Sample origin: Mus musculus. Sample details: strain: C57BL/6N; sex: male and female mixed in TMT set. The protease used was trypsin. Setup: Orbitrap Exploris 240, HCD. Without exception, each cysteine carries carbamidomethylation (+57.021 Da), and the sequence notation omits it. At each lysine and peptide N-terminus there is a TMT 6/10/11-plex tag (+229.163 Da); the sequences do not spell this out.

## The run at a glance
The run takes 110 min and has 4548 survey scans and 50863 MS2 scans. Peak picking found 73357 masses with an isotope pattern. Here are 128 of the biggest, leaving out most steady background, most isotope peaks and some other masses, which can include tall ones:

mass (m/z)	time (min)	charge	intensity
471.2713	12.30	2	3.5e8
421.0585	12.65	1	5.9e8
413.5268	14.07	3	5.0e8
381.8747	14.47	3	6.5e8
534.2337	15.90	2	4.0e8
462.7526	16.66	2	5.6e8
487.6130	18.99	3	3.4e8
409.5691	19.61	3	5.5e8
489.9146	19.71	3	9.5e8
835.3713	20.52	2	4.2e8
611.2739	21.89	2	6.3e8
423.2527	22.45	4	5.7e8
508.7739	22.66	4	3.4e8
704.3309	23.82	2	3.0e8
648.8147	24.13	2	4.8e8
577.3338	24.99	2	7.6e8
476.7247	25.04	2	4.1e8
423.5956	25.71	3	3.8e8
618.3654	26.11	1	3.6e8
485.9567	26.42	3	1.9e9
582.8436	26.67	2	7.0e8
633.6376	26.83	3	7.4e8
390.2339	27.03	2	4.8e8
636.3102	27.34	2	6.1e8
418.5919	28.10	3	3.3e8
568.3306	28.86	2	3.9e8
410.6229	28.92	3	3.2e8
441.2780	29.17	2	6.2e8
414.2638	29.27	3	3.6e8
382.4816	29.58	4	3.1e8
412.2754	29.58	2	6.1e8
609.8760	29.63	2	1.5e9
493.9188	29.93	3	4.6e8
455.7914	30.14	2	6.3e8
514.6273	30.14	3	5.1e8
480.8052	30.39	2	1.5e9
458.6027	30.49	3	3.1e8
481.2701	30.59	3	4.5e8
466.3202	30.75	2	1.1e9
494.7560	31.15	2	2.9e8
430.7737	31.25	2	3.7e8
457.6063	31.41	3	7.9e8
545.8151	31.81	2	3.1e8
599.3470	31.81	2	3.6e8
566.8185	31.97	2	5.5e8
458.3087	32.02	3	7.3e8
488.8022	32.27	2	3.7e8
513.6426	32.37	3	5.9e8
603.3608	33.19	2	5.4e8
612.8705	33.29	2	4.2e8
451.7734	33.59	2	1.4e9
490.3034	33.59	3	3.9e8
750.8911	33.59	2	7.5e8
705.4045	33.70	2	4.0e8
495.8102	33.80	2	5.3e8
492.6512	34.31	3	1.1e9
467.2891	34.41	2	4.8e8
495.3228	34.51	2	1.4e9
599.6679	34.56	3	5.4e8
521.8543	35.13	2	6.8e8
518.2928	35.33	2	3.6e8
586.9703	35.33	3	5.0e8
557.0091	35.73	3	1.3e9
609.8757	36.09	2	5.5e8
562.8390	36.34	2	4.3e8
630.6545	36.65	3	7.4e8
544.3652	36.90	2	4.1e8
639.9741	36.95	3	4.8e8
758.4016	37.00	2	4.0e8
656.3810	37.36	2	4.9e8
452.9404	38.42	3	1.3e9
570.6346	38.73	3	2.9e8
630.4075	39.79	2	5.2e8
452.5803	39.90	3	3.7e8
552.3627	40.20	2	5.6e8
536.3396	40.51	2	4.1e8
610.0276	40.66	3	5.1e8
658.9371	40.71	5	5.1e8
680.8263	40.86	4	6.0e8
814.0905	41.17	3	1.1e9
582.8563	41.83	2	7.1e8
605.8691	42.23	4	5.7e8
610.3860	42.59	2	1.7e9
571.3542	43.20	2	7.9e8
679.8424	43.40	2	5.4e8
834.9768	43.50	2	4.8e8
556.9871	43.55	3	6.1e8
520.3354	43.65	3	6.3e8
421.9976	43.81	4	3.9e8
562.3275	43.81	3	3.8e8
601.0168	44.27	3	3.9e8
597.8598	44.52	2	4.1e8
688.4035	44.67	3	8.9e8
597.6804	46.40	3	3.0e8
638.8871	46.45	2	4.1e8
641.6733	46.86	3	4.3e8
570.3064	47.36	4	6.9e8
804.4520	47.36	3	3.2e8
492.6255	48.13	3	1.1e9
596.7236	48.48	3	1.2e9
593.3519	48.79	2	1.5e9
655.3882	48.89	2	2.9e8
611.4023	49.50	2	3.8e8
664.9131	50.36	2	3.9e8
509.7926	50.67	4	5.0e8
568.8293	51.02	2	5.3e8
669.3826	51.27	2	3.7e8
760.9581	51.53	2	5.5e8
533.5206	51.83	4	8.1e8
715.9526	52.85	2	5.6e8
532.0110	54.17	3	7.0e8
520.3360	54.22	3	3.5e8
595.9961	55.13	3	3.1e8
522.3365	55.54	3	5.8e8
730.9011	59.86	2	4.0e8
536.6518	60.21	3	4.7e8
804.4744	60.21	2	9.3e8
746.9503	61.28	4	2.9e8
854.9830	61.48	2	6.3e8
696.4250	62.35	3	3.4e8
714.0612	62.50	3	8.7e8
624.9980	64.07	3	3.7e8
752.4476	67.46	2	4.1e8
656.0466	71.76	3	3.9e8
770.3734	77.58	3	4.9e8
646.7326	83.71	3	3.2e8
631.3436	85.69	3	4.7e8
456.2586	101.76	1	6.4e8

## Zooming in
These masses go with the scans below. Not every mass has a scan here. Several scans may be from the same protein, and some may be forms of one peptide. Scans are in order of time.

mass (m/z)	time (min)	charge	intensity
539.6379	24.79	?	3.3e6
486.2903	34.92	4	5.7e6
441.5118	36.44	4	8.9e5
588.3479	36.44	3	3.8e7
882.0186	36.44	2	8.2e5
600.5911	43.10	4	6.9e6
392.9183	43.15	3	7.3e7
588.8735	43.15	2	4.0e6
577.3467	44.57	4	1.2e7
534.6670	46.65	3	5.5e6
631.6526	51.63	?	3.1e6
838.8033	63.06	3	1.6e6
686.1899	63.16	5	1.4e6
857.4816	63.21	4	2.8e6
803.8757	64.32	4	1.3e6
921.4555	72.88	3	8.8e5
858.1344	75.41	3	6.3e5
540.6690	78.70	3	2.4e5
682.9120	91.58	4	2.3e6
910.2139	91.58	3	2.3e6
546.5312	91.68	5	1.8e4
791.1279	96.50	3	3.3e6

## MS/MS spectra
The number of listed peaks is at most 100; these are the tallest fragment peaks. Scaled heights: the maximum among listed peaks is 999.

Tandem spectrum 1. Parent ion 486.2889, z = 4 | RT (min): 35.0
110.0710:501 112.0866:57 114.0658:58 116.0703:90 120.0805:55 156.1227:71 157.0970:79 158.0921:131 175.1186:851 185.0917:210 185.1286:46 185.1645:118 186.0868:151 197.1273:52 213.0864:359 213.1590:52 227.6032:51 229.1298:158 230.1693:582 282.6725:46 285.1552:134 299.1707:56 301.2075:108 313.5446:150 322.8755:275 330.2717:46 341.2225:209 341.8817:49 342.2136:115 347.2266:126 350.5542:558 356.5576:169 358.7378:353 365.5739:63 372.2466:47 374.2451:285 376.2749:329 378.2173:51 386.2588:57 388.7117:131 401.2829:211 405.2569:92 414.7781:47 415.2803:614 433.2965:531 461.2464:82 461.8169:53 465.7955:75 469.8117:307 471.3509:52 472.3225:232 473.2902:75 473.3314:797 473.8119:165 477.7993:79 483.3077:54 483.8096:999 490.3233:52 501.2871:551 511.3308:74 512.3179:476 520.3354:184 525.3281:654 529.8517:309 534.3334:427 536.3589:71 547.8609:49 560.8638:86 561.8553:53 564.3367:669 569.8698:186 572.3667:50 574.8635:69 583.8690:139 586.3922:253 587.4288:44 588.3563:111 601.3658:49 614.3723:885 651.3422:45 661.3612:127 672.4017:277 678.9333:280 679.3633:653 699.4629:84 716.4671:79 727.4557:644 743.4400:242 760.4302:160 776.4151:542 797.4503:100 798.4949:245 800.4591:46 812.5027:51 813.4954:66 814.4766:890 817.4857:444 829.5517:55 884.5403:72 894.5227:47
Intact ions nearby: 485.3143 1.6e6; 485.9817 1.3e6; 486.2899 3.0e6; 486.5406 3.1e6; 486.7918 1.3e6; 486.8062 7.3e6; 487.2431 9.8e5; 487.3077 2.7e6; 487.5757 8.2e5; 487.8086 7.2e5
Interpreted peaks: 376.2749 -> y1, 433.2965 -> y2, 564.3367 -> y3, 282.6725 -> y3(2+), 679.3633 -> y4, 776.4151 -> y5, 388.7117 -> y5(2+), 587.4288 -> b1, 716.4671 -> b2, 358.7378 -> b2(2+), 829.5517 -> b3, 415.2803 -> b3(2+), 483.8096 -> b4(2+), 322.8755 -> b4(3+), 534.3334 -> b5(2+), 356.5576 -> b5(3+), 583.8690 -> b6(2+), 525.3281 -> b5-H2O(2+), 574.8635 -> b6-H2O(2+), 110.0710 -> imm. H, 230.1693 -> cleaved tag
First choice: KEIHTVPDMGK (0.99)
Source protein: Serine/threonine-protein phosphatase 2A activator (Ptpa, P58389)

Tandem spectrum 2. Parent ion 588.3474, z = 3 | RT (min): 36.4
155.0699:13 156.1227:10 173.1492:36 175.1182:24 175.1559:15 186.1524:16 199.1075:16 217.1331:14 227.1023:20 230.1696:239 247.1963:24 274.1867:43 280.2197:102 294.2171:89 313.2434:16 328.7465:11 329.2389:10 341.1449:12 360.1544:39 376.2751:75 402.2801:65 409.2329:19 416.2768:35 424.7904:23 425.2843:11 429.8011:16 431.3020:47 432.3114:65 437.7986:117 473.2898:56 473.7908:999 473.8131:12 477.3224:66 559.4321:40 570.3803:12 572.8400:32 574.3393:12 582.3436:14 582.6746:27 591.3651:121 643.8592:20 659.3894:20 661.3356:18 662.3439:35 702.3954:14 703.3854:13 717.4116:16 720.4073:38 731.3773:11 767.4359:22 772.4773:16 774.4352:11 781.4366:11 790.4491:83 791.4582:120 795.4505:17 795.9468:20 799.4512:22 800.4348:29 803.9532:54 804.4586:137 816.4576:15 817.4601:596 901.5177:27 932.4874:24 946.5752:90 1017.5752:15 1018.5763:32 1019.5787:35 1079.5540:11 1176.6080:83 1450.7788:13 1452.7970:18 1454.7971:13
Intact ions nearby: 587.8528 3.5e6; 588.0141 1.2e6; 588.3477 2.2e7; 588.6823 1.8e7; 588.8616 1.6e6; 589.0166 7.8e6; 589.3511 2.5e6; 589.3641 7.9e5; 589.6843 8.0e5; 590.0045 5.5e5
Interpreted peaks: 376.2751 -> y1, 477.3224 -> y2, 591.3651 -> y3, 720.4073 -> y4, 817.4601 -> y5, 409.2329 -> y5(2+), 932.4874 -> y6, 1079.5540 -> y7, 1176.6080 -> y8, 294.2171 -> b1(2+), 416.2768 -> b3(2+), 946.5752 -> b4, 473.7908 -> b4(2+), 643.8592 -> b7(2+), 574.3393 -> y3-NH3, 702.3954 -> y4-H2O, 703.3854 -> y4-NH3, 799.4512 -> y5-H2O, 800.4348 -> y5-NH3, 559.4321 -> a1, 582.3436 -> precursor-H2O(3+), 582.6746 -> precursor-NH3(3+), 199.1075 -> internal-PE-CO, 227.1023 -> internal-PE, 341.1449 -> internal-PEN, 360.1544 -> internal-PFD, 230.1696 -> cleaved tag
First choice: KPFDPENTK (0.99)
Source protein: Alpha-1-antitrypsin 1-5 (Serpina1e, Q00898)

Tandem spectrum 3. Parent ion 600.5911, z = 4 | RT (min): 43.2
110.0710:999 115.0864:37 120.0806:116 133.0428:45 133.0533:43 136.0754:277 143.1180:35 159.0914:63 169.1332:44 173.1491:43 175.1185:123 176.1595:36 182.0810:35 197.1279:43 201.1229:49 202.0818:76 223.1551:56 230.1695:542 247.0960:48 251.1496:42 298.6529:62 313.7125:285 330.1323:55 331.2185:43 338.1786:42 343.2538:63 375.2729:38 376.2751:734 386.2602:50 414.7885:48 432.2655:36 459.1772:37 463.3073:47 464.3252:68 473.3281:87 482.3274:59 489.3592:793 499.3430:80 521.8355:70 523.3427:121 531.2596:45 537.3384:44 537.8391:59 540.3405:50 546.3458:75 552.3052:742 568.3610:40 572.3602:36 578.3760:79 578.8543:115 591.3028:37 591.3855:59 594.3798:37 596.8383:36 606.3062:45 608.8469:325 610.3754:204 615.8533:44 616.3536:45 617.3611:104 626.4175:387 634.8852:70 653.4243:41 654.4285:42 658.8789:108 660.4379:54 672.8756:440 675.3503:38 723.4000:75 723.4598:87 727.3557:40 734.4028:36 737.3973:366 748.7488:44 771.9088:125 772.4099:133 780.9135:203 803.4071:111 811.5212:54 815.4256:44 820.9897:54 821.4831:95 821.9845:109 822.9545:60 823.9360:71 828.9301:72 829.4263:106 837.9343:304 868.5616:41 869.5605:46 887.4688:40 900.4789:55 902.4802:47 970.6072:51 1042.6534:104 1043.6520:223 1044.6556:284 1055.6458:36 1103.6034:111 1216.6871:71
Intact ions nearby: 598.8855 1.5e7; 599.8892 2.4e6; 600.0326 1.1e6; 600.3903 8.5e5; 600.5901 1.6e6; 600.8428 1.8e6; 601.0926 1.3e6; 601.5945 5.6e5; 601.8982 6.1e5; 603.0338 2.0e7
Interpreted peaks: 376.2751 -> y1, 489.3592 -> y2, 626.4175 -> y3, 313.7125 -> y3(2+), 902.4802 -> y13(2+), 343.2538 -> b1, 1103.6034 -> b7, 552.3052 -> b7(2+), 1216.6871 -> b8, 608.8469 -> b8(2+), 672.8756 -> b9(2+), 737.3973 -> b10(2+), 780.9135 -> b11(2+), 837.9343 -> b12(2+), 887.4688 -> b13(2+), 482.3274 -> b2-NH3, 771.9088 -> b11-H2O(2+), 828.9301 -> b12-H2O(2+), 829.4263 -> b12-NH3(2+), 202.0818 -> internal-SN, 223.1551 -> internal-HL-CO, 251.1496 -> internal-HL, 110.0710 -> imm. H, 136.0754 -> imm. Y, 230.1695 -> cleaved tag, 772.4099 -> b11-H2O(2+) 13C
First choice: LRPQTYDLQESNVHLK (0.99)
Source protein: Septin-8 (Septin8, Q8CHH9)

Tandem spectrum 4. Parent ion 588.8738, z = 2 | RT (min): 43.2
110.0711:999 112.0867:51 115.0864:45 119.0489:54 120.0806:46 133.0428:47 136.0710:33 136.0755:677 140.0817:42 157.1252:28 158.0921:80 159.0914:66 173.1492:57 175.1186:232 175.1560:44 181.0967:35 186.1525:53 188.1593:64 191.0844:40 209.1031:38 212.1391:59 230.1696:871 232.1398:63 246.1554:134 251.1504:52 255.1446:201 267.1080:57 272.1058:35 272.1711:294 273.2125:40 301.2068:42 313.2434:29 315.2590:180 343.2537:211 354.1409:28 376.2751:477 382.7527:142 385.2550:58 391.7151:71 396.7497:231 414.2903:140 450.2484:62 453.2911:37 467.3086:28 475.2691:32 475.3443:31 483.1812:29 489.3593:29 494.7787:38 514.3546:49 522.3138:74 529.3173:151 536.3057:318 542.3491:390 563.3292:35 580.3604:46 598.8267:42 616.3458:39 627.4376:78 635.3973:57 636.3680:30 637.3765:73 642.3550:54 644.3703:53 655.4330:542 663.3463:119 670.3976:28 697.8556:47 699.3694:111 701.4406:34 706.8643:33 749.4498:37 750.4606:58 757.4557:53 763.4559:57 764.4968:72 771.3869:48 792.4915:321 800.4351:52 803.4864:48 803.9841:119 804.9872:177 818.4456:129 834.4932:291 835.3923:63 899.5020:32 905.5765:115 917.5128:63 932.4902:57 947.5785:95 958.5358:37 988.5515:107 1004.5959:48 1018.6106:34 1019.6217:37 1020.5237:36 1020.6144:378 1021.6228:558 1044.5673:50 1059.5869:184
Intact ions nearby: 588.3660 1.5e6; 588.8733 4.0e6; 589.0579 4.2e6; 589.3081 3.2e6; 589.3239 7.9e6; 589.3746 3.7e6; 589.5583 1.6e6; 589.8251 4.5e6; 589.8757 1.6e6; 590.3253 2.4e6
Interpreted peaks: 175.1186 -> y1, 272.1711 -> y2, 385.2550 -> y3, 522.3138 -> y4, 635.3973 -> y5, 763.4559 -> y6, 834.4932 -> y7, 343.2537 -> b1, 414.2903 -> b2, 542.3491 -> b3, 655.4330 -> b4, 792.4915 -> b5, 396.7497 -> b5(2+), 905.5765 -> b6, 453.2911 -> b6(2+), 158.0921 -> y1-NH3, 255.1446 -> y2-NH3, 315.2590 -> a1, 514.3546 -> a3, 627.4376 -> a4, 764.4968 -> a5, 580.3604 -> precursor-NH3(2+), 450.2484 -> internal-AQIH, 110.0711 -> imm. H, 112.0867 -> imm. R-NH3, 230.1696 -> cleaved tag
First choice: LAQIHIPR (0.99)
Source protein: Alpha-1-antitrypsin 1-5 (Serpina1e, Q00898)
Further peaks fit a co-eluting peptide: ALDSTTVAAHESEIYCK (4+, m/z 589.06): 376.2751 -> y1, 529.3173 -> b3, 536.3057 -> y2, 616.3458 -> b4, 699.3694 -> y3, 818.4456 -> b6, 917.5128 -> b7, 988.5515 -> b8, 1059.5869 -> b9

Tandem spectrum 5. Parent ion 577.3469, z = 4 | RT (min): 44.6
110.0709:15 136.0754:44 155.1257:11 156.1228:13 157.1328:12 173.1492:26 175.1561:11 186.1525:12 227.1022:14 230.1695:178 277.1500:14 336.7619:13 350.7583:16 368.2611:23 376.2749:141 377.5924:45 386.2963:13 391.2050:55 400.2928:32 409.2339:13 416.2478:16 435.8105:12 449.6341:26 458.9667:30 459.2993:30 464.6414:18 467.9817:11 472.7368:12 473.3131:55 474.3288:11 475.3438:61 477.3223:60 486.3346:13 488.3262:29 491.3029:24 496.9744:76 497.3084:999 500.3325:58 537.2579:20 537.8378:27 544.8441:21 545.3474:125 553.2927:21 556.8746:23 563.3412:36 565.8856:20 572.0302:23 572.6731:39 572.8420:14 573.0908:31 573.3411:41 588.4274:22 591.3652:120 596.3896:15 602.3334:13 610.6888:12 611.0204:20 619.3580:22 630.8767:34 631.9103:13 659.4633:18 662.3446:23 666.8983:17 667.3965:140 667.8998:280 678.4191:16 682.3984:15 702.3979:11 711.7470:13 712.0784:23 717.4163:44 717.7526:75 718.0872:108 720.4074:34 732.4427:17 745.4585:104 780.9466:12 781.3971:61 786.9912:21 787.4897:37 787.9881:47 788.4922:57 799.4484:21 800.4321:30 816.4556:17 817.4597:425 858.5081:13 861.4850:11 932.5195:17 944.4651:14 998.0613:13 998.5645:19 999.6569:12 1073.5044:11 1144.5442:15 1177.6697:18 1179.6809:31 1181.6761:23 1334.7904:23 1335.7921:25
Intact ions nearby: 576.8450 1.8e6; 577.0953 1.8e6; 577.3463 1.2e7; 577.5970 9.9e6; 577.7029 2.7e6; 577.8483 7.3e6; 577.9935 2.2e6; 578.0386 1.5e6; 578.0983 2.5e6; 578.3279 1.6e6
Relative to scan 2, this peptide measures about 543.34 Da heavier. The peaks in common include that scan's y1, y2, y3, y4, y5 and y5(2+). Shifted by that mass, divided by the ion's charge: that scan's b1(2+) to 565.8856 (b3(2+) here), b4(2+) to 745.4585 (b6(2+) here).
Interpreted peaks: 376.2749 -> y1, 477.3223 -> y2, 591.3652 -> y3, 720.4074 -> y4, 817.4597 -> y5, 409.2339 -> y5(2+), 416.2478 -> b1, 565.8856 -> b3(2+), 377.5924 -> b3(3+), 458.9667 -> b5(3+), 745.4585 -> b6(2+), 497.3084 -> b6(3+), 858.5081 -> b8(2+), 572.6731 -> b8(3+), 610.6888 -> b9(3+), 702.3979 -> y4-H2O, 799.4484 -> y5-H2O, 800.4321 -> y5-NH3, 556.8746 -> b3-H2O(2+), 572.8420 -> precursor-H2O(4+), 573.0908 -> precursor-NH3(4+), 227.1022 -> internal-PE, 717.4163 -> internal-KPFD, 230.1695 -> cleaved tag, 459.2993 -> b5(3+) 13C, 573.3411 -> precursor-NH3(4+) 13C, 611.0204 -> b9(3+) 13C
First choice: WKKPFDPENTK (0.99)
Source protein: Alpha-1-antitrypsin 1-5 (Serpina1e, Q00898)

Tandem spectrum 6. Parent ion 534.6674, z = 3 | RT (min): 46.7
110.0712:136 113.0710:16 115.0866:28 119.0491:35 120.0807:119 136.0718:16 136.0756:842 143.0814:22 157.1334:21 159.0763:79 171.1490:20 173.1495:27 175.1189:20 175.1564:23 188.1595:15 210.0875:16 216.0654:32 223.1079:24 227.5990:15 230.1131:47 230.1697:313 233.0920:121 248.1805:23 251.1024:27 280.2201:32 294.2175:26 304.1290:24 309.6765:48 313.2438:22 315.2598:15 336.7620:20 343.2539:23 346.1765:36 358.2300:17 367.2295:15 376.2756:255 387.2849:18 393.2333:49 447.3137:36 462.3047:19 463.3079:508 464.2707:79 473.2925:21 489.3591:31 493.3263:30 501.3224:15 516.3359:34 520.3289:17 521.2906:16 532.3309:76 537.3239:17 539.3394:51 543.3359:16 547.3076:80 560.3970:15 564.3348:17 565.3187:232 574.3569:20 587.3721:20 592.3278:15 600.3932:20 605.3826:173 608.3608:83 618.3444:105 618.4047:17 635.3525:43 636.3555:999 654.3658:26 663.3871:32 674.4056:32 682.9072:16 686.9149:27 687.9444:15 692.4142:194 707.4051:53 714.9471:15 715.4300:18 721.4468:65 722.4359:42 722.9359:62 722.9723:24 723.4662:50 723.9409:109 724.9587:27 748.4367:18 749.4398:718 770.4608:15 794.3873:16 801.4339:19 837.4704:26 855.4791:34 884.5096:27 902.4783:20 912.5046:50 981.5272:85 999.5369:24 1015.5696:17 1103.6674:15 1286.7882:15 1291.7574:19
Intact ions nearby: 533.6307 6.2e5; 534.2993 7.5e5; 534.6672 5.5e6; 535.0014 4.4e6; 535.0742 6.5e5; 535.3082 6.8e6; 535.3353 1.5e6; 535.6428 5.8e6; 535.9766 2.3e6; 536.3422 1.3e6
Interpreted peaks: 376.2756 -> y1, 539.3394 -> y2, 654.3658 -> y3, 801.4339 -> y4, 902.4783 -> y5, 1015.5696 -> y6, 294.2175 -> b1(2+), 532.3309 -> b5(2+), 636.3555 -> y3-H2O, 120.0807 -> imm. F, 136.0756 -> imm. Y, 230.1697 -> cleaved tag
First choice: KLTFDYK (0.99)
Source protein: Serine/threonine-protein phosphatase 2A activator (Ptpa, P58389)

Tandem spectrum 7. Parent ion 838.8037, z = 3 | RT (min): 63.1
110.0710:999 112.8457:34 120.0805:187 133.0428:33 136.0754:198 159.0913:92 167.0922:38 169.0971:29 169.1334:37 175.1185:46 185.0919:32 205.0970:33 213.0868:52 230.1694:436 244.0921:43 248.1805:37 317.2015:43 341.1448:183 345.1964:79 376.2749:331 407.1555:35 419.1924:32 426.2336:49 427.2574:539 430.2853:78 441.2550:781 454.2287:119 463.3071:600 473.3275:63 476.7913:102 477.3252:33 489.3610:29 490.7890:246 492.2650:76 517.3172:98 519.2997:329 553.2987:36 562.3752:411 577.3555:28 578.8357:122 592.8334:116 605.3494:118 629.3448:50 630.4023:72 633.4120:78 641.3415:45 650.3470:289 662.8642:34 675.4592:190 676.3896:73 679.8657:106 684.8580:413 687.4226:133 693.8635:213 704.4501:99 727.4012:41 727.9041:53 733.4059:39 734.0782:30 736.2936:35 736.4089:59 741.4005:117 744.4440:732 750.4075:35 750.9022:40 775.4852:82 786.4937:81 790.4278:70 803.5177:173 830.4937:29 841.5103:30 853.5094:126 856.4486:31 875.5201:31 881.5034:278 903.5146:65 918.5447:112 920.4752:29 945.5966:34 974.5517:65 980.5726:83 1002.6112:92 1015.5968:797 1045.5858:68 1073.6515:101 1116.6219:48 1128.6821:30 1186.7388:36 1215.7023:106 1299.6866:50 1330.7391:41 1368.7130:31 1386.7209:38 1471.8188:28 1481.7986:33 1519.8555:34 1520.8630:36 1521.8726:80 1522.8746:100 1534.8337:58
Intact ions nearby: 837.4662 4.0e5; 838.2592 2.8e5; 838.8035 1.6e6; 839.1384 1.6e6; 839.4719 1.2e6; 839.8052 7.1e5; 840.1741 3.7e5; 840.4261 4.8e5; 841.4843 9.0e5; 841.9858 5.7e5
Interpreted peaks: 376.2749 -> y1, 463.3071 -> y2, 562.3752 -> y3, 675.4592 -> y4, 803.5177 -> y5, 918.5447 -> y6, 1015.5968 -> y7, 1128.6821 -> y8, 1215.7023 -> y9, 1330.7391 -> y10, 1534.8337 -> y12, 317.2015 -> b1, 430.2853 -> b2, 517.3172 -> b3, 630.4023 -> b4, 687.4226 -> b5, 744.4440 -> b6, 881.5034 -> b7, 441.2550 -> b7(2+), 980.5726 -> b8, 490.7890 -> b8(2+), 519.2997 -> b9(2+), 592.8334 -> b10(2+), 1299.6866 -> b11, 650.3470 -> b11(2+), 1386.7209 -> b12, 693.8635 -> b12(2+), 750.4075 -> b13(2+), 856.4486 -> b15(2+), 920.4752 -> b16(2+), 786.4937 -> y5-NH3, 641.3415 -> b11-H2O(2+), 1368.7130 -> b12-H2O, 684.8580 -> b12-H2O(2+), 1481.7986 -> b13-H2O, 741.4005 -> b13-H2O(2+), 853.5094 -> a7, 185.0919 -> internal-PD-CO, 205.0970 -> internal-GF, 213.0868 -> internal-PD, 244.0921 -> internal-DQ, 341.1448 -> internal-PDQ, 407.1555 -> internal-GFDS, 419.1924 -> internal-VGFD, 454.2287 -> internal-LPDQ, 553.2987 -> internal-PDQLV, 110.0710 -> imm. H, 120.0805 -> imm. F, 230.1694 -> cleaved tag, 750.9022 -> b13(2+) 13C
First choice: SLSLGGHVGFDSLPDQLVSK (0.99)
Source protein: Septin-8 (Septin8, Q8CHH9)
Further peaks fit a co-eluting peptide: DFLAGGIAAAVSK (2+, m/z 839.50): 492.2650 -> b2, 605.3494 -> b3, 633.4120 -> y4, 676.3896 -> b4, 704.4501 -> y5, 733.4059 -> b5, 775.4852 -> y6, 790.4278 -> b6, 903.5146 -> b7, 945.5966 -> y8, 974.5517 -> b8, 1002.6112 -> y9, 1045.5858 -> b9, 1073.6515 -> y10, 1116.6219 -> b10, 1186.7388 -> y11

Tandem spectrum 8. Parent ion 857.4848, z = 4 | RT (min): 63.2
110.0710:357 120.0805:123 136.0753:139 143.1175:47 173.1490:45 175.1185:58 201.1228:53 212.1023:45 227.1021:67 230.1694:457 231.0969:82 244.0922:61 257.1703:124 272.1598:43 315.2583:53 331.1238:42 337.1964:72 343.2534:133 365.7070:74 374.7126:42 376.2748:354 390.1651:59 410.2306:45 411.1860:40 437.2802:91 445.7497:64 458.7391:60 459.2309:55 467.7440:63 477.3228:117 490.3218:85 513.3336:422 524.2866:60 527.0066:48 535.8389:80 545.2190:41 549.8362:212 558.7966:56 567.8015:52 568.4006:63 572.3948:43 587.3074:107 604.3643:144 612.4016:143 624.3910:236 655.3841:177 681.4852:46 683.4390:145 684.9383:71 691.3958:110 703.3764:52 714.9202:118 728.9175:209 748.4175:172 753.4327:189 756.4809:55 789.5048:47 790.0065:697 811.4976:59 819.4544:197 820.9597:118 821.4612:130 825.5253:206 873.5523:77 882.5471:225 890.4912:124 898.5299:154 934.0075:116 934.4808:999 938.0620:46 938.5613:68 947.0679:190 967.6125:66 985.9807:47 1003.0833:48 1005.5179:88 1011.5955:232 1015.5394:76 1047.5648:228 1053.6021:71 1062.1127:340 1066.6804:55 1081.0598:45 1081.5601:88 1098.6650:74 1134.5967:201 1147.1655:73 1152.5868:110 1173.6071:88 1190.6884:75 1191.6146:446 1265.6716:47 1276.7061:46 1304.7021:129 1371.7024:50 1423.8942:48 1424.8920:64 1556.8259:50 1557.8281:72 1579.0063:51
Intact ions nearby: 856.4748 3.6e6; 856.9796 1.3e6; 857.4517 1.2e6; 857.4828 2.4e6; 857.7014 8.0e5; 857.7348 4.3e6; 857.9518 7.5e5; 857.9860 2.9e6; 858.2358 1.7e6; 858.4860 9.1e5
Interpreted peaks: 376.2748 -> y1, 513.3336 -> y2, 257.1703 -> y2(2+), 612.4016 -> y3, 683.4390 -> y4, 811.4976 -> y5, 898.5299 -> y6, 684.9383 -> y8(2+), 1579.0063 -> y10, 790.0065 -> y10(2+), 527.0066 -> y10(3+), 825.5253 -> y11(2+), 882.5471 -> y12(2+), 947.0679 -> y13(2+), 1062.1127 -> y15(2+), 1147.1655 -> y17(2+), 1190.6884 -> y18(2+), 343.2534 -> b1, 490.3218 -> b2, 604.3643 -> b3, 691.3958 -> b4, 748.4175 -> b5, 819.4544 -> b6, 934.4808 -> b7, 1047.5648 -> b8, 1134.5967 -> b9, 1191.6146 -> b10, 1304.7021 -> b11, 938.0620 -> y13-H2O(2+), 938.5613 -> y13-NH3(2+), 1003.0833 -> y14-NH3(2+), 1053.6021 -> y15-NH3(2+), 1173.6071 -> b10-H2O, 315.2583 -> a1, 1276.7061 -> a11, 201.1228 -> internal-LS, 231.0969 -> internal-TE, 244.0922 -> internal-EN, 272.1598 -> internal-GIT, 331.1238 -> internal-SGAD, 568.4006 -> internal-PLK, 681.4852 -> internal-PLKL, 110.0710 -> imm. H, 120.0805 -> imm. F, 230.1694 -> cleaved tag
First choice: IFNSGADLSGITEENAPLKLSQAVHK (0.99)
Source protein: Alpha-1-antitrypsin 1-5 (Serpina1e, Q00898)
Further peaks fit a co-eluting peptide: ASQKPQPNFPSPEYMIFDHEFTK (4+, m/z 857.20): 477.3228 -> y2, 624.3910 -> y3, 753.4327 -> y4, 873.5523 -> b4, 890.4912 -> y5, 1005.5179 -> y6, 1098.6650 -> b6, 1152.5868 -> y7, 1265.6716 -> y8

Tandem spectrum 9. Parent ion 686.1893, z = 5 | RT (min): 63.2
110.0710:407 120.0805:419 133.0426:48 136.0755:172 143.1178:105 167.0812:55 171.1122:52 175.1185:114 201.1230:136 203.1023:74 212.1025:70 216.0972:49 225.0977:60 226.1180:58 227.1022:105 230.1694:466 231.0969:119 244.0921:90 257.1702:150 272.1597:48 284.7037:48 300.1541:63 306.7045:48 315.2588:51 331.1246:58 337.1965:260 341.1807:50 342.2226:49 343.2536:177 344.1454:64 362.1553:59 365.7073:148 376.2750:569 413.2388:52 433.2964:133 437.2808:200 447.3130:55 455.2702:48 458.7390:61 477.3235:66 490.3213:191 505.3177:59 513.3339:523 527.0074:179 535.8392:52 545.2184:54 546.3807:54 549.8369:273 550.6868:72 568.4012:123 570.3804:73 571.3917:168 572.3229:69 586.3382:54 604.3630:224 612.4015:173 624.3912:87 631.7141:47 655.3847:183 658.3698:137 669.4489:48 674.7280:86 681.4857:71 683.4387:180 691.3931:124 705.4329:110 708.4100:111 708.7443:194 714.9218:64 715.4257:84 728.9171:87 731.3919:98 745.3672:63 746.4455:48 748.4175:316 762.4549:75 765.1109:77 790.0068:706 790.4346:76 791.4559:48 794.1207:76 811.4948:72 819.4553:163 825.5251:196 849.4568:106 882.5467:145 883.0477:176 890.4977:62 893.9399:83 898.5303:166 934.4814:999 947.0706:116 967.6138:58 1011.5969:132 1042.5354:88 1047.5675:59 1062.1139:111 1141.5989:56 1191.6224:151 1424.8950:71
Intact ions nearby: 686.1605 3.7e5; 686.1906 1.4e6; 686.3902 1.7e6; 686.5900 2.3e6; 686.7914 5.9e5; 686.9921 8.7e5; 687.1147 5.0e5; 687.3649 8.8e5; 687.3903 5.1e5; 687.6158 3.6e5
The same neutral mass as scan 8, at another charge and at about the same time. Recurring here: scan 8's y5, y6, y10(2+), y10(3+), y11(2+), y12(2+), y13(2+) and y15(2+).
Interpreted peaks: 376.2750 -> y1, 513.3339 -> y2, 257.1702 -> y2(2+), 612.4015 -> y3, 306.7045 -> y3(2+), 683.4387 -> y4, 342.2226 -> y4(2+), 811.4948 -> y5, 898.5303 -> y6, 790.0068 -> y10(2+), 527.0074 -> y10(3+), 825.5251 -> y11(2+), 550.6868 -> y11(3+), 882.5467 -> y12(2+), 947.0706 -> y13(2+), 631.7141 -> y13(3+), 674.7280 -> y14(3+), 1062.1139 -> y15(2+), 708.4100 -> y15(3+), 765.1109 -> y17(3+), 794.1207 -> y18(3+), 343.2536 -> b1, 490.3213 -> b2, 604.3630 -> b3, 691.3931 -> b4, 748.4175 -> b5, 819.4553 -> b6, 934.4814 -> b7, 1047.5675 -> b8, 1191.6224 -> b10, 731.3919 -> b5-NH3, 315.2588 -> a1, 791.4559 -> a6, 143.1178 -> internal-GI-CO, 171.1122 -> internal-GI, 201.1230 -> internal-LS, 203.1023 -> internal-TE-CO, 216.0972 -> internal-SQ, 231.0969 -> internal-TE, 244.0921 -> internal-EN, 272.1597 -> internal-GIT, 300.1541 -> internal-ADL, 331.1246 -> internal-SGAD, 568.4012 -> internal-PLK, 681.4857 -> internal-PLKL, 110.0710 -> imm. H, 120.0805 -> imm. F, 230.1694 -> cleaved tag, 708.7443 -> y15(3+) 13C, 883.0477 -> y12(2+) 13C
First choice: IFNSGADLSGITEENAPLKLSQAVHK (0.99)
Source protein: Alpha-1-antitrypsin 1-5 (Serpina1e, Q00898)

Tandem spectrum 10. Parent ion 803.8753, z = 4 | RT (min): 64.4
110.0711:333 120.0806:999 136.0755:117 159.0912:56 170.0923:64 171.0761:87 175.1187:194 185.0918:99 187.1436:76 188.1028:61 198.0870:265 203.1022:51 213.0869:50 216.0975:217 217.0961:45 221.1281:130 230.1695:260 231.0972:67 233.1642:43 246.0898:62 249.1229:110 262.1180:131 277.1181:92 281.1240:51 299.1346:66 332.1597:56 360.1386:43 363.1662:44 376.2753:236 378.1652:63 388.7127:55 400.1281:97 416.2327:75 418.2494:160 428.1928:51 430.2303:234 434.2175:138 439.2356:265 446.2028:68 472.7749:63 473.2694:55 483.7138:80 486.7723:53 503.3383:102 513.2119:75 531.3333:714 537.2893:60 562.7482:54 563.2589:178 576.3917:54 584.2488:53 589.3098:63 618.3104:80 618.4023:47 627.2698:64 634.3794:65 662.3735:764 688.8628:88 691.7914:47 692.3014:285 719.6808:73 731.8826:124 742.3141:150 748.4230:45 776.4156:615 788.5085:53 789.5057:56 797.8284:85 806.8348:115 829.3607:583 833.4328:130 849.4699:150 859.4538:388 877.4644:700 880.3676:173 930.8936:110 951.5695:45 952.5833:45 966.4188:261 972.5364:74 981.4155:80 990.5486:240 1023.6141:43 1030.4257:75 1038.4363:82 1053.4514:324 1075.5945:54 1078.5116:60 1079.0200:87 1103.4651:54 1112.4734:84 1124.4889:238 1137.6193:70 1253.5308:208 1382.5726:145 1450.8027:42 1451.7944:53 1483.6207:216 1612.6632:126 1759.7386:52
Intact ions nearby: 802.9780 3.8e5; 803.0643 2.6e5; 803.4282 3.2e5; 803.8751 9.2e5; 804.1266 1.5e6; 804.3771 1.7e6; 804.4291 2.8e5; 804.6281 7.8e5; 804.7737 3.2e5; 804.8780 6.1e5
Interpreted peaks: 175.1187 -> y1, 434.2175 -> y3, 563.2589 -> y4, 692.3014 -> y5, 829.3607 -> y6, 966.4188 -> y7, 483.7138 -> y7(2+), 1053.4514 -> y8, 1124.4889 -> y9, 562.7482 -> y9(2+), 1253.5308 -> y10, 627.2698 -> y10(2+), 1382.5726 -> y11, 691.7914 -> y11(2+), 1483.6207 -> y12, 742.3141 -> y12(2+), 1612.6632 -> y13, 806.8348 -> y13(2+), 1759.7386 -> y14, 880.3676 -> y14(2+), 930.8936 -> y15(2+), 981.4155 -> y16(2+), 1038.4363 -> y17(2+), 418.2494 -> b2, 531.3333 -> b3, 662.3735 -> b4, 776.4156 -> b5, 877.4644 -> b6, 990.5486 -> b7, 1137.6193 -> b8, 797.8284 -> y13-H2O(2+), 1103.4651 -> y18-NH3(2+), 859.4538 -> b6-H2O, 972.5364 -> b7-H2O, 503.3383 -> a3, 634.3794 -> a4, 748.4230 -> a5, 849.4699 -> a6, 185.0918 -> internal-TT-H2O, 188.1028 -> internal-NT-CO, 198.0870 -> internal-NT-H2O, 203.1022 -> internal-TT, 213.0869 -> internal-ET-H2O, 216.0975 -> internal-NT, 221.1281 -> internal-TF-CO, 231.0972 -> internal-ET, 246.0898 -> internal-MN, 249.1229 -> internal-TF, 262.1180 -> internal-FN, 277.1181 -> internal-FE, 360.1386 -> internal-ETE, 363.1662 -> internal-FNT, 378.1652 -> internal-TFE, 110.0711 -> imm. H, 120.0806 -> imm. F, 230.1695 -> cleaved tag
First choice: STLMNTLFNTTFETEEASHHEECVR (0.99)
Source protein: Septin-8 (Septin8, Q8CHH9)

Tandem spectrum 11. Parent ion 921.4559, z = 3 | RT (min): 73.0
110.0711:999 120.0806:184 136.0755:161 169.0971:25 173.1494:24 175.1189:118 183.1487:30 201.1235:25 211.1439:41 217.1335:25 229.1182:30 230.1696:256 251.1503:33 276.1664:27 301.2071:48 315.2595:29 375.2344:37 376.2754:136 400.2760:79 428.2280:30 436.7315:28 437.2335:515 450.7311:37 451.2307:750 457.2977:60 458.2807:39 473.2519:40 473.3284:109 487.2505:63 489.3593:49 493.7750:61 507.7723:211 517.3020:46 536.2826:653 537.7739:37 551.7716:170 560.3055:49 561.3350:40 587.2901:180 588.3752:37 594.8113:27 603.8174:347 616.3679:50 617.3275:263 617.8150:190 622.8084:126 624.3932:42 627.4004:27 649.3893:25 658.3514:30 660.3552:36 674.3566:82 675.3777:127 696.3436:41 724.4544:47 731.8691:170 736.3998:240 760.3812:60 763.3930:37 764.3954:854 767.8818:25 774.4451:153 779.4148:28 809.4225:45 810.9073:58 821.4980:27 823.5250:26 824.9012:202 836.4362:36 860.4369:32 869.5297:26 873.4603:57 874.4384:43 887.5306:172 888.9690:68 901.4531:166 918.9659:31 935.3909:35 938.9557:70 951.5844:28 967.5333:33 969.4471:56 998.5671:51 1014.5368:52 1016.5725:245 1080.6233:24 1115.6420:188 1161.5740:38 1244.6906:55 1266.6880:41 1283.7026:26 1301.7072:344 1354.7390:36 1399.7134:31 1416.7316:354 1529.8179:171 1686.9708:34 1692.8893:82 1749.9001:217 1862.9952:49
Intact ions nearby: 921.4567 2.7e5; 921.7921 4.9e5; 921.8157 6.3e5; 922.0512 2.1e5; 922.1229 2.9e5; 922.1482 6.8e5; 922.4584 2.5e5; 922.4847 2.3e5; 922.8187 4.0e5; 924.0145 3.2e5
Interpreted peaks: 376.2754 -> y1, 649.3893 -> y3, 809.4225 -> y4, 969.4471 -> y5, 458.2807 -> b2, 779.4148 -> b5, 836.4362 -> b6, 487.2505 -> b7(2+), 551.7716 -> b8(2+), 587.2901 -> b9(2+), 622.8084 -> b10(2+), 696.3436 -> b11(2+), 660.3552 -> b4-H2O, 315.2595 -> a1, 110.0711 -> imm. H, 120.0806 -> imm. F, 136.0755 -> imm. Y, 230.1696 -> cleaved tag
First choice: IDYGTGHEAAFAAFLCCLCK (0.98)
Source protein: Serine/threonine-protein phosphatase 2A activator (Ptpa, P58389)
Further peaks fit a co-eluting peptide: AVCGFHLGYLDGEVELVNSVVTR (3+, m/z 921.81): 175.1189 -> y1, 276.1664 -> y2, 375.2344 -> y3, 400.2760 -> b2, 560.3055 -> b3, 561.3350 -> y5, 617.3275 -> b4, 675.3777 -> y6, 764.3954 -> b5, 774.4451 -> y7, 887.5306 -> y8, 901.4531 -> b6, 1014.5368 -> b7, 1016.5725 -> y9, 1115.6420 -> y10, 1244.6906 -> y11, 1301.7072 -> y12, 1416.7316 -> y13, 1529.8179 -> y14, 1692.8893 -> y15, 1749.9001 -> y16, 1862.9952 -> y17

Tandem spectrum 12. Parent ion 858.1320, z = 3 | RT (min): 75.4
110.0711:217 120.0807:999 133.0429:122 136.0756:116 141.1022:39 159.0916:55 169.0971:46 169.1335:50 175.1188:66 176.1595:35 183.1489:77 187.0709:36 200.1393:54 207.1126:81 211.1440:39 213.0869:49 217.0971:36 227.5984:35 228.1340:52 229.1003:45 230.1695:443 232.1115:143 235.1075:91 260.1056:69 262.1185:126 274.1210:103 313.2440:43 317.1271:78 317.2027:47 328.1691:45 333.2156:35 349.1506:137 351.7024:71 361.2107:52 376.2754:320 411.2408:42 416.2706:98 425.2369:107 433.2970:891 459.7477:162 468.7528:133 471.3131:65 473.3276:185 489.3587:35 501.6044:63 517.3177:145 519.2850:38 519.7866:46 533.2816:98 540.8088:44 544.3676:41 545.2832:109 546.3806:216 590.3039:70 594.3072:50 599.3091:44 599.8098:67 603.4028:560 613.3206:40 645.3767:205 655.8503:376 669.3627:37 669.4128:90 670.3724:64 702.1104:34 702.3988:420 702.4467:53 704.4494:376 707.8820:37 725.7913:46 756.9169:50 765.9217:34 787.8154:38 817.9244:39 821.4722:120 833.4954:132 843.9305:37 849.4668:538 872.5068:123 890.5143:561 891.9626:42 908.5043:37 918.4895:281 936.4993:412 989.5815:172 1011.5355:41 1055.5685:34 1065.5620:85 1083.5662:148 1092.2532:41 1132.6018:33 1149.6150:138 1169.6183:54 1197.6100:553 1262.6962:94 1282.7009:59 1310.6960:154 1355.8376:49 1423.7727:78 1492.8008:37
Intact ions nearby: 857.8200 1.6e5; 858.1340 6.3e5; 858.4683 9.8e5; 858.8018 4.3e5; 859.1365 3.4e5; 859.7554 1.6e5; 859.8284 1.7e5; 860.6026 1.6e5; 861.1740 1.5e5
Interpreted peaks: 376.2754 -> y1, 433.2970 -> y2, 546.3806 -> y3, 603.4028 -> y4, 704.4494 -> y5, 833.4954 -> y6, 890.5143 -> y7, 989.5815 -> y8, 1149.6150 -> y9, 1262.6962 -> y10, 317.2027 -> b1, 416.2706 -> b2, 517.3177 -> b3, 645.3767 -> b4, 702.3988 -> b5, 849.4668 -> b6, 936.4993 -> b7, 1083.5662 -> b8, 1197.6100 -> b9, 1310.6960 -> b10, 1423.7727 -> b11, 872.5068 -> y7-H2O, 918.4895 -> b7-H2O, 1065.5620 -> b8-H2O, 821.4722 -> a6, 908.5043 -> a7, 1055.5685 -> a8, 1169.6183 -> a9, 1282.7009 -> a10, 187.0709 -> internal-GE, 200.1393 -> internal-NI-CO, 207.1126 -> internal-FS-CO, 217.0971 -> internal-FS-H2O, 228.1340 -> internal-NI, 232.1115 -> internal-CV-CO, 235.1075 -> internal-FS, 260.1056 -> internal-CV, 262.1185 -> internal-FN, 274.1210 -> internal-LC, 317.1271 -> internal-CVG, 349.1506 -> internal-SFN, 120.0807 -> imm. F, 133.0429 -> imm. C(cam), 230.1695 -> cleaved tag
First choice: SVTQGFSFNILCVGETGIGK (0.99)
Source protein: Septin-8 (Septin8, Q8CHH9)

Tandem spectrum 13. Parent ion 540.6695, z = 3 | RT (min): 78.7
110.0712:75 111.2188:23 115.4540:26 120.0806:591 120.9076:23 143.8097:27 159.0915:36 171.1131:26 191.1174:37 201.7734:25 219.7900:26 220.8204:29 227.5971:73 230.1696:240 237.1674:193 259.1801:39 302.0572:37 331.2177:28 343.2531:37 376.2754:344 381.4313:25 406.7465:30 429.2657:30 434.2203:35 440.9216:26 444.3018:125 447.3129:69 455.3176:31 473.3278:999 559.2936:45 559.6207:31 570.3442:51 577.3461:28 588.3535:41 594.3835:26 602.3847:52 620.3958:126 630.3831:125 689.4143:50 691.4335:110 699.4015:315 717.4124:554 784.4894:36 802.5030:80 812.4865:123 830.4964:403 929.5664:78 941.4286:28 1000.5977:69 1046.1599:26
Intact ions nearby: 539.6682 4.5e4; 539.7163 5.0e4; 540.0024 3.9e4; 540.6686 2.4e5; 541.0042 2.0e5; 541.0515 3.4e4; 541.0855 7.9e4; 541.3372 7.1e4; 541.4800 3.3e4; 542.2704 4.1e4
Interpreted peaks: 376.2754 -> y1, 473.3278 -> y2, 237.1674 -> y2(2+), 620.3958 -> y3, 691.4335 -> y4, 331.2177 -> b1, 444.3018 -> b2, 630.3831 -> b3, 717.4124 -> b4, 830.4964 -> b5, 929.5664 -> b6, 1000.5977 -> b7, 455.3176 -> y2-H2O, 699.4015 -> b4-H2O, 812.4865 -> b5-H2O, 602.3847 -> a3, 689.4143 -> a4, 802.5030 -> a5, 171.1131 -> internal-VA, 120.0806 -> imm. F, 159.0915 -> imm. W, 230.1696 -> cleaved tag
First choice: TLWSLVAFPK (0.99)
Source protein: Cullin-5 (Cul5, Q9D5V5)

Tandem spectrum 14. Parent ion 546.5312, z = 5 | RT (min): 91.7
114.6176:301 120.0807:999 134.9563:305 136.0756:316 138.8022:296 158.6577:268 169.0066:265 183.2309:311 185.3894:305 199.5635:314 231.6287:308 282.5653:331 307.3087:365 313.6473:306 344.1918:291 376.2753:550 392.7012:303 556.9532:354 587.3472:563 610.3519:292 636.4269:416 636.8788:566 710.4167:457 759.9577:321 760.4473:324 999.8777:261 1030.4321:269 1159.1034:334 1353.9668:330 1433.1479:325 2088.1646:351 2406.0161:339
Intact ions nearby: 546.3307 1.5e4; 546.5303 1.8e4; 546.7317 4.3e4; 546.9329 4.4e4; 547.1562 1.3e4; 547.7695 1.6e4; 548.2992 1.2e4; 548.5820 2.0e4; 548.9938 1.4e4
Interpreted peaks: 376.2753 -> y1, 636.4269 -> y3, 587.3472 -> b6(2+), 636.8788 -> b7(2+), 710.4167 -> b8(2+), 120.0807 -> imm. F, 136.0756 -> imm. Y
First choice: KLEQDTVFVLANYILFK (0.90)
Source protein: Alpha-1-antitrypsin 1-5 (Serpina1e, Q00898)

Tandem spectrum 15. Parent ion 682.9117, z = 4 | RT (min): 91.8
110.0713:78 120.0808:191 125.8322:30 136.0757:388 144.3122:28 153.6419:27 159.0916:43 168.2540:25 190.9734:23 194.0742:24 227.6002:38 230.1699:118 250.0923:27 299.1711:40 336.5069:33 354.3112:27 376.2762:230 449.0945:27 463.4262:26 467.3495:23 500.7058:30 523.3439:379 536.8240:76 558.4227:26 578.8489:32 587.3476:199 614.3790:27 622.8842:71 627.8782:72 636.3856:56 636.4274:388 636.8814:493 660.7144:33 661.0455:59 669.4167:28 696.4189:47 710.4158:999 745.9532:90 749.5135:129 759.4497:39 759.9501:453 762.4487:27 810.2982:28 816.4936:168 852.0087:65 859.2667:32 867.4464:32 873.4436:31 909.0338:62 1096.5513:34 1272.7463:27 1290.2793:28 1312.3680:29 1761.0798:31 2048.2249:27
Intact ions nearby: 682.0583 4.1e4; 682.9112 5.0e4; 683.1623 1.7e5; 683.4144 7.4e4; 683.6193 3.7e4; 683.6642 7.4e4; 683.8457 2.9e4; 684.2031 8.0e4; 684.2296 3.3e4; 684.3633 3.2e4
The same neutral mass as scan 14, in a different charge state and at about the same time. Recurring here: scan 14's b6(2+), b7(2+), b8(2+), y1 and y3.
Interpreted peaks: 376.2762 -> y1, 523.3439 -> y2, 636.4274 -> y3, 749.5135 -> y4, 536.8240 -> b5(2+), 587.3476 -> b6(2+), 1272.7463 -> b7, 636.8814 -> b7(2+), 710.4158 -> b8(2+), 759.9501 -> b9(2+), 816.4936 -> b10(2+), 852.0087 -> b11(2+), 909.0338 -> b12(2+), 627.8782 -> b7-H2O(2+), 299.1711 -> internal-LAN, 120.0808 -> imm. F, 136.0757 -> imm. Y, 230.1699 -> cleaved tag
First choice: KLEQDTVFVLANYILFK (0.99)
Source protein: Alpha-1-antitrypsin 1-5 (Serpina1e, Q00898)

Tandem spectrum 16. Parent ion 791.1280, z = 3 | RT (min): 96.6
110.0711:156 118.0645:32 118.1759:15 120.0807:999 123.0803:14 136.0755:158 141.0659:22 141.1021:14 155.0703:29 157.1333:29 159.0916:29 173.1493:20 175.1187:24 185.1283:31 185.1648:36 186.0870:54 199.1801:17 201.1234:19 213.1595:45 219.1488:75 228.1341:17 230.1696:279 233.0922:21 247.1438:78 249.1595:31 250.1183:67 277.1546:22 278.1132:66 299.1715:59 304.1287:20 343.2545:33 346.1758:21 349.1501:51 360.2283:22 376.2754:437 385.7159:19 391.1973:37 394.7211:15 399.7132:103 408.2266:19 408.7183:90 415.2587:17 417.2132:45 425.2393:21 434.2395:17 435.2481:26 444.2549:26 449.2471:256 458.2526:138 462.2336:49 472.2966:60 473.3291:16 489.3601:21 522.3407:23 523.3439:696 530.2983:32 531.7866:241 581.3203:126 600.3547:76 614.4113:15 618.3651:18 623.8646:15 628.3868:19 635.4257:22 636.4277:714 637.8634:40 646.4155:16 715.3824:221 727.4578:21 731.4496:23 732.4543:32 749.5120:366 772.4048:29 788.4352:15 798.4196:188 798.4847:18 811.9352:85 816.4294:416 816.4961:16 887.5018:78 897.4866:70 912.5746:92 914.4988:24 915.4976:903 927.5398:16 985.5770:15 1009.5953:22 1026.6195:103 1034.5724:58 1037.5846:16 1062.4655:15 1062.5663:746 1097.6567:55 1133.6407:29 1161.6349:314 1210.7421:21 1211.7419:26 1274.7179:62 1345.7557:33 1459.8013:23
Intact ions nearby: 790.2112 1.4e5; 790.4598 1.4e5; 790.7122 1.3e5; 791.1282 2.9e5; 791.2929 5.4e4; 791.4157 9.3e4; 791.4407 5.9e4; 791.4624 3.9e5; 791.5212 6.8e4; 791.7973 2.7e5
Relative to scan 15, the neutral mass is about 357.26 Da lighter. Shared peaks include scan 15's y1, y2, y3 and y4. Shifted by that mass: scan 15's b7 to 915.4976 (b6 here).
Interpreted peaks: 376.2754 -> y1, 523.3439 -> y2, 636.4277 -> y3, 749.5120 -> y4, 912.5746 -> y5, 1026.6195 -> y6, 1097.6567 -> y7, 1210.7421 -> y8, 343.2545 -> b1, 472.2966 -> b2, 600.3547 -> b3, 715.3824 -> b4, 816.4294 -> b5, 915.4976 -> b6, 1062.5663 -> b7, 1161.6349 -> b8, 1274.7179 -> b9, 1345.7557 -> b10, 1459.8013 -> b11, 1009.5953 -> y6-NH3, 798.4196 -> b5-H2O, 897.4866 -> b6-H2O, 788.4352 -> a5, 887.5018 -> a6, 1034.5724 -> a7, 1133.6407 -> a8, 157.1333 -> internal-LA-CO, 185.1283 -> internal-LA, 185.1648 -> internal-VL-CO, 186.0870 -> internal-AN, 201.1234 -> internal-TV, 213.1595 -> internal-VL, 219.1488 -> internal-VF-CO, 247.1438 -> internal-VF, 249.1595 -> internal-YI-CO, 250.1183 -> internal-NY-CO, 277.1546 -> internal-YI, 278.1132 -> internal-NY, 299.1715 -> internal-LAN, 349.1501 -> internal-ANY, 360.2283 -> internal-FVL, 391.1973 -> internal-NYI, 462.2336 -> internal-LANY, 120.0807 -> imm. F, 136.0755 -> imm. Y, 230.1696 -> cleaved tag, 1211.7419 -> y8 13C
First choice: LEQDTVFVLANYILFK (0.99)
Source protein: Alpha-1-antitrypsin 1-5 (Serpina1e, Q00898)

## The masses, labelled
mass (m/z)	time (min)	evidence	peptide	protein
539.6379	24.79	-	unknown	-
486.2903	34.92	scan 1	KEIHTVPDMGK	Ptpa
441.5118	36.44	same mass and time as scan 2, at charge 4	KPFDPENTK	Serpina1e
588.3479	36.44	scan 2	KPFDPENTK	Serpina1e
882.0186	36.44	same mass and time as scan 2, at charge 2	KPFDPENTK	Serpina1e
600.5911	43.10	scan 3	LRPQTYDLQESNVHLK	Septin8
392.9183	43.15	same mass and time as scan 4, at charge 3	LAQIHIPR	Serpina1e
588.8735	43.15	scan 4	LAQIHIPR	Serpina1e
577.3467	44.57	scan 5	WKKPFDPENTK	Serpina1e
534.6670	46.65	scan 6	KLTFDYK	Ptpa
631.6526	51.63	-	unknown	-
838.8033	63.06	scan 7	SLSLGGHVGFDSLPDQLVSK	Septin8
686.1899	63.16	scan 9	IFNSGADLSGITEENAPLKLSQAVHK	Serpina1e
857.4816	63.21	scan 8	IFNSGADLSGITEENAPLKLSQAVHK	Serpina1e
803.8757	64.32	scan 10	STLMNTLFNTTFETEEASHHEECVR	Septin8
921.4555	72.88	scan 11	IDYGTGHEAAFAAFLCCLCK	Ptpa
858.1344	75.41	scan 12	SVTQGFSFNILCVGETGIGK	Septin8
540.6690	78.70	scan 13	TLWSLVAFPK	Cul5
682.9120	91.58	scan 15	KLEQDTVFVLANYILFK	Serpina1e
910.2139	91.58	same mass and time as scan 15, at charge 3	KLEQDTVFVLANYILFK	Serpina1e
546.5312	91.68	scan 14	KLEQDTVFVLANYILFK	Serpina1e
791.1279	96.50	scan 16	LEQDTVFVLANYILFK	Serpina1e

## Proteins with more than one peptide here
- Scans 1, 6 and 11: 3 peptides of Serine/threonine-protein phosphatase 2A activator (Ptpa, P58389). These scans cover residues 28-38, 63-69 and 149-168 of its 323 residues.
- Scans 2, 4, 5, 8, 9, 14, 15 and 16: 6 peptides of Alpha-1-antitrypsin 1-5 (Serpina1e, Q00898). These scans cover residues 193-209, 212-222, 301-308 and 329-354 of its 413 residues.
- Scans 3, 7, 10 and 12: 4 peptides of Septin-8 (Septin8, Q8CHH9). These scans cover residues 18-98 of its 429 residues.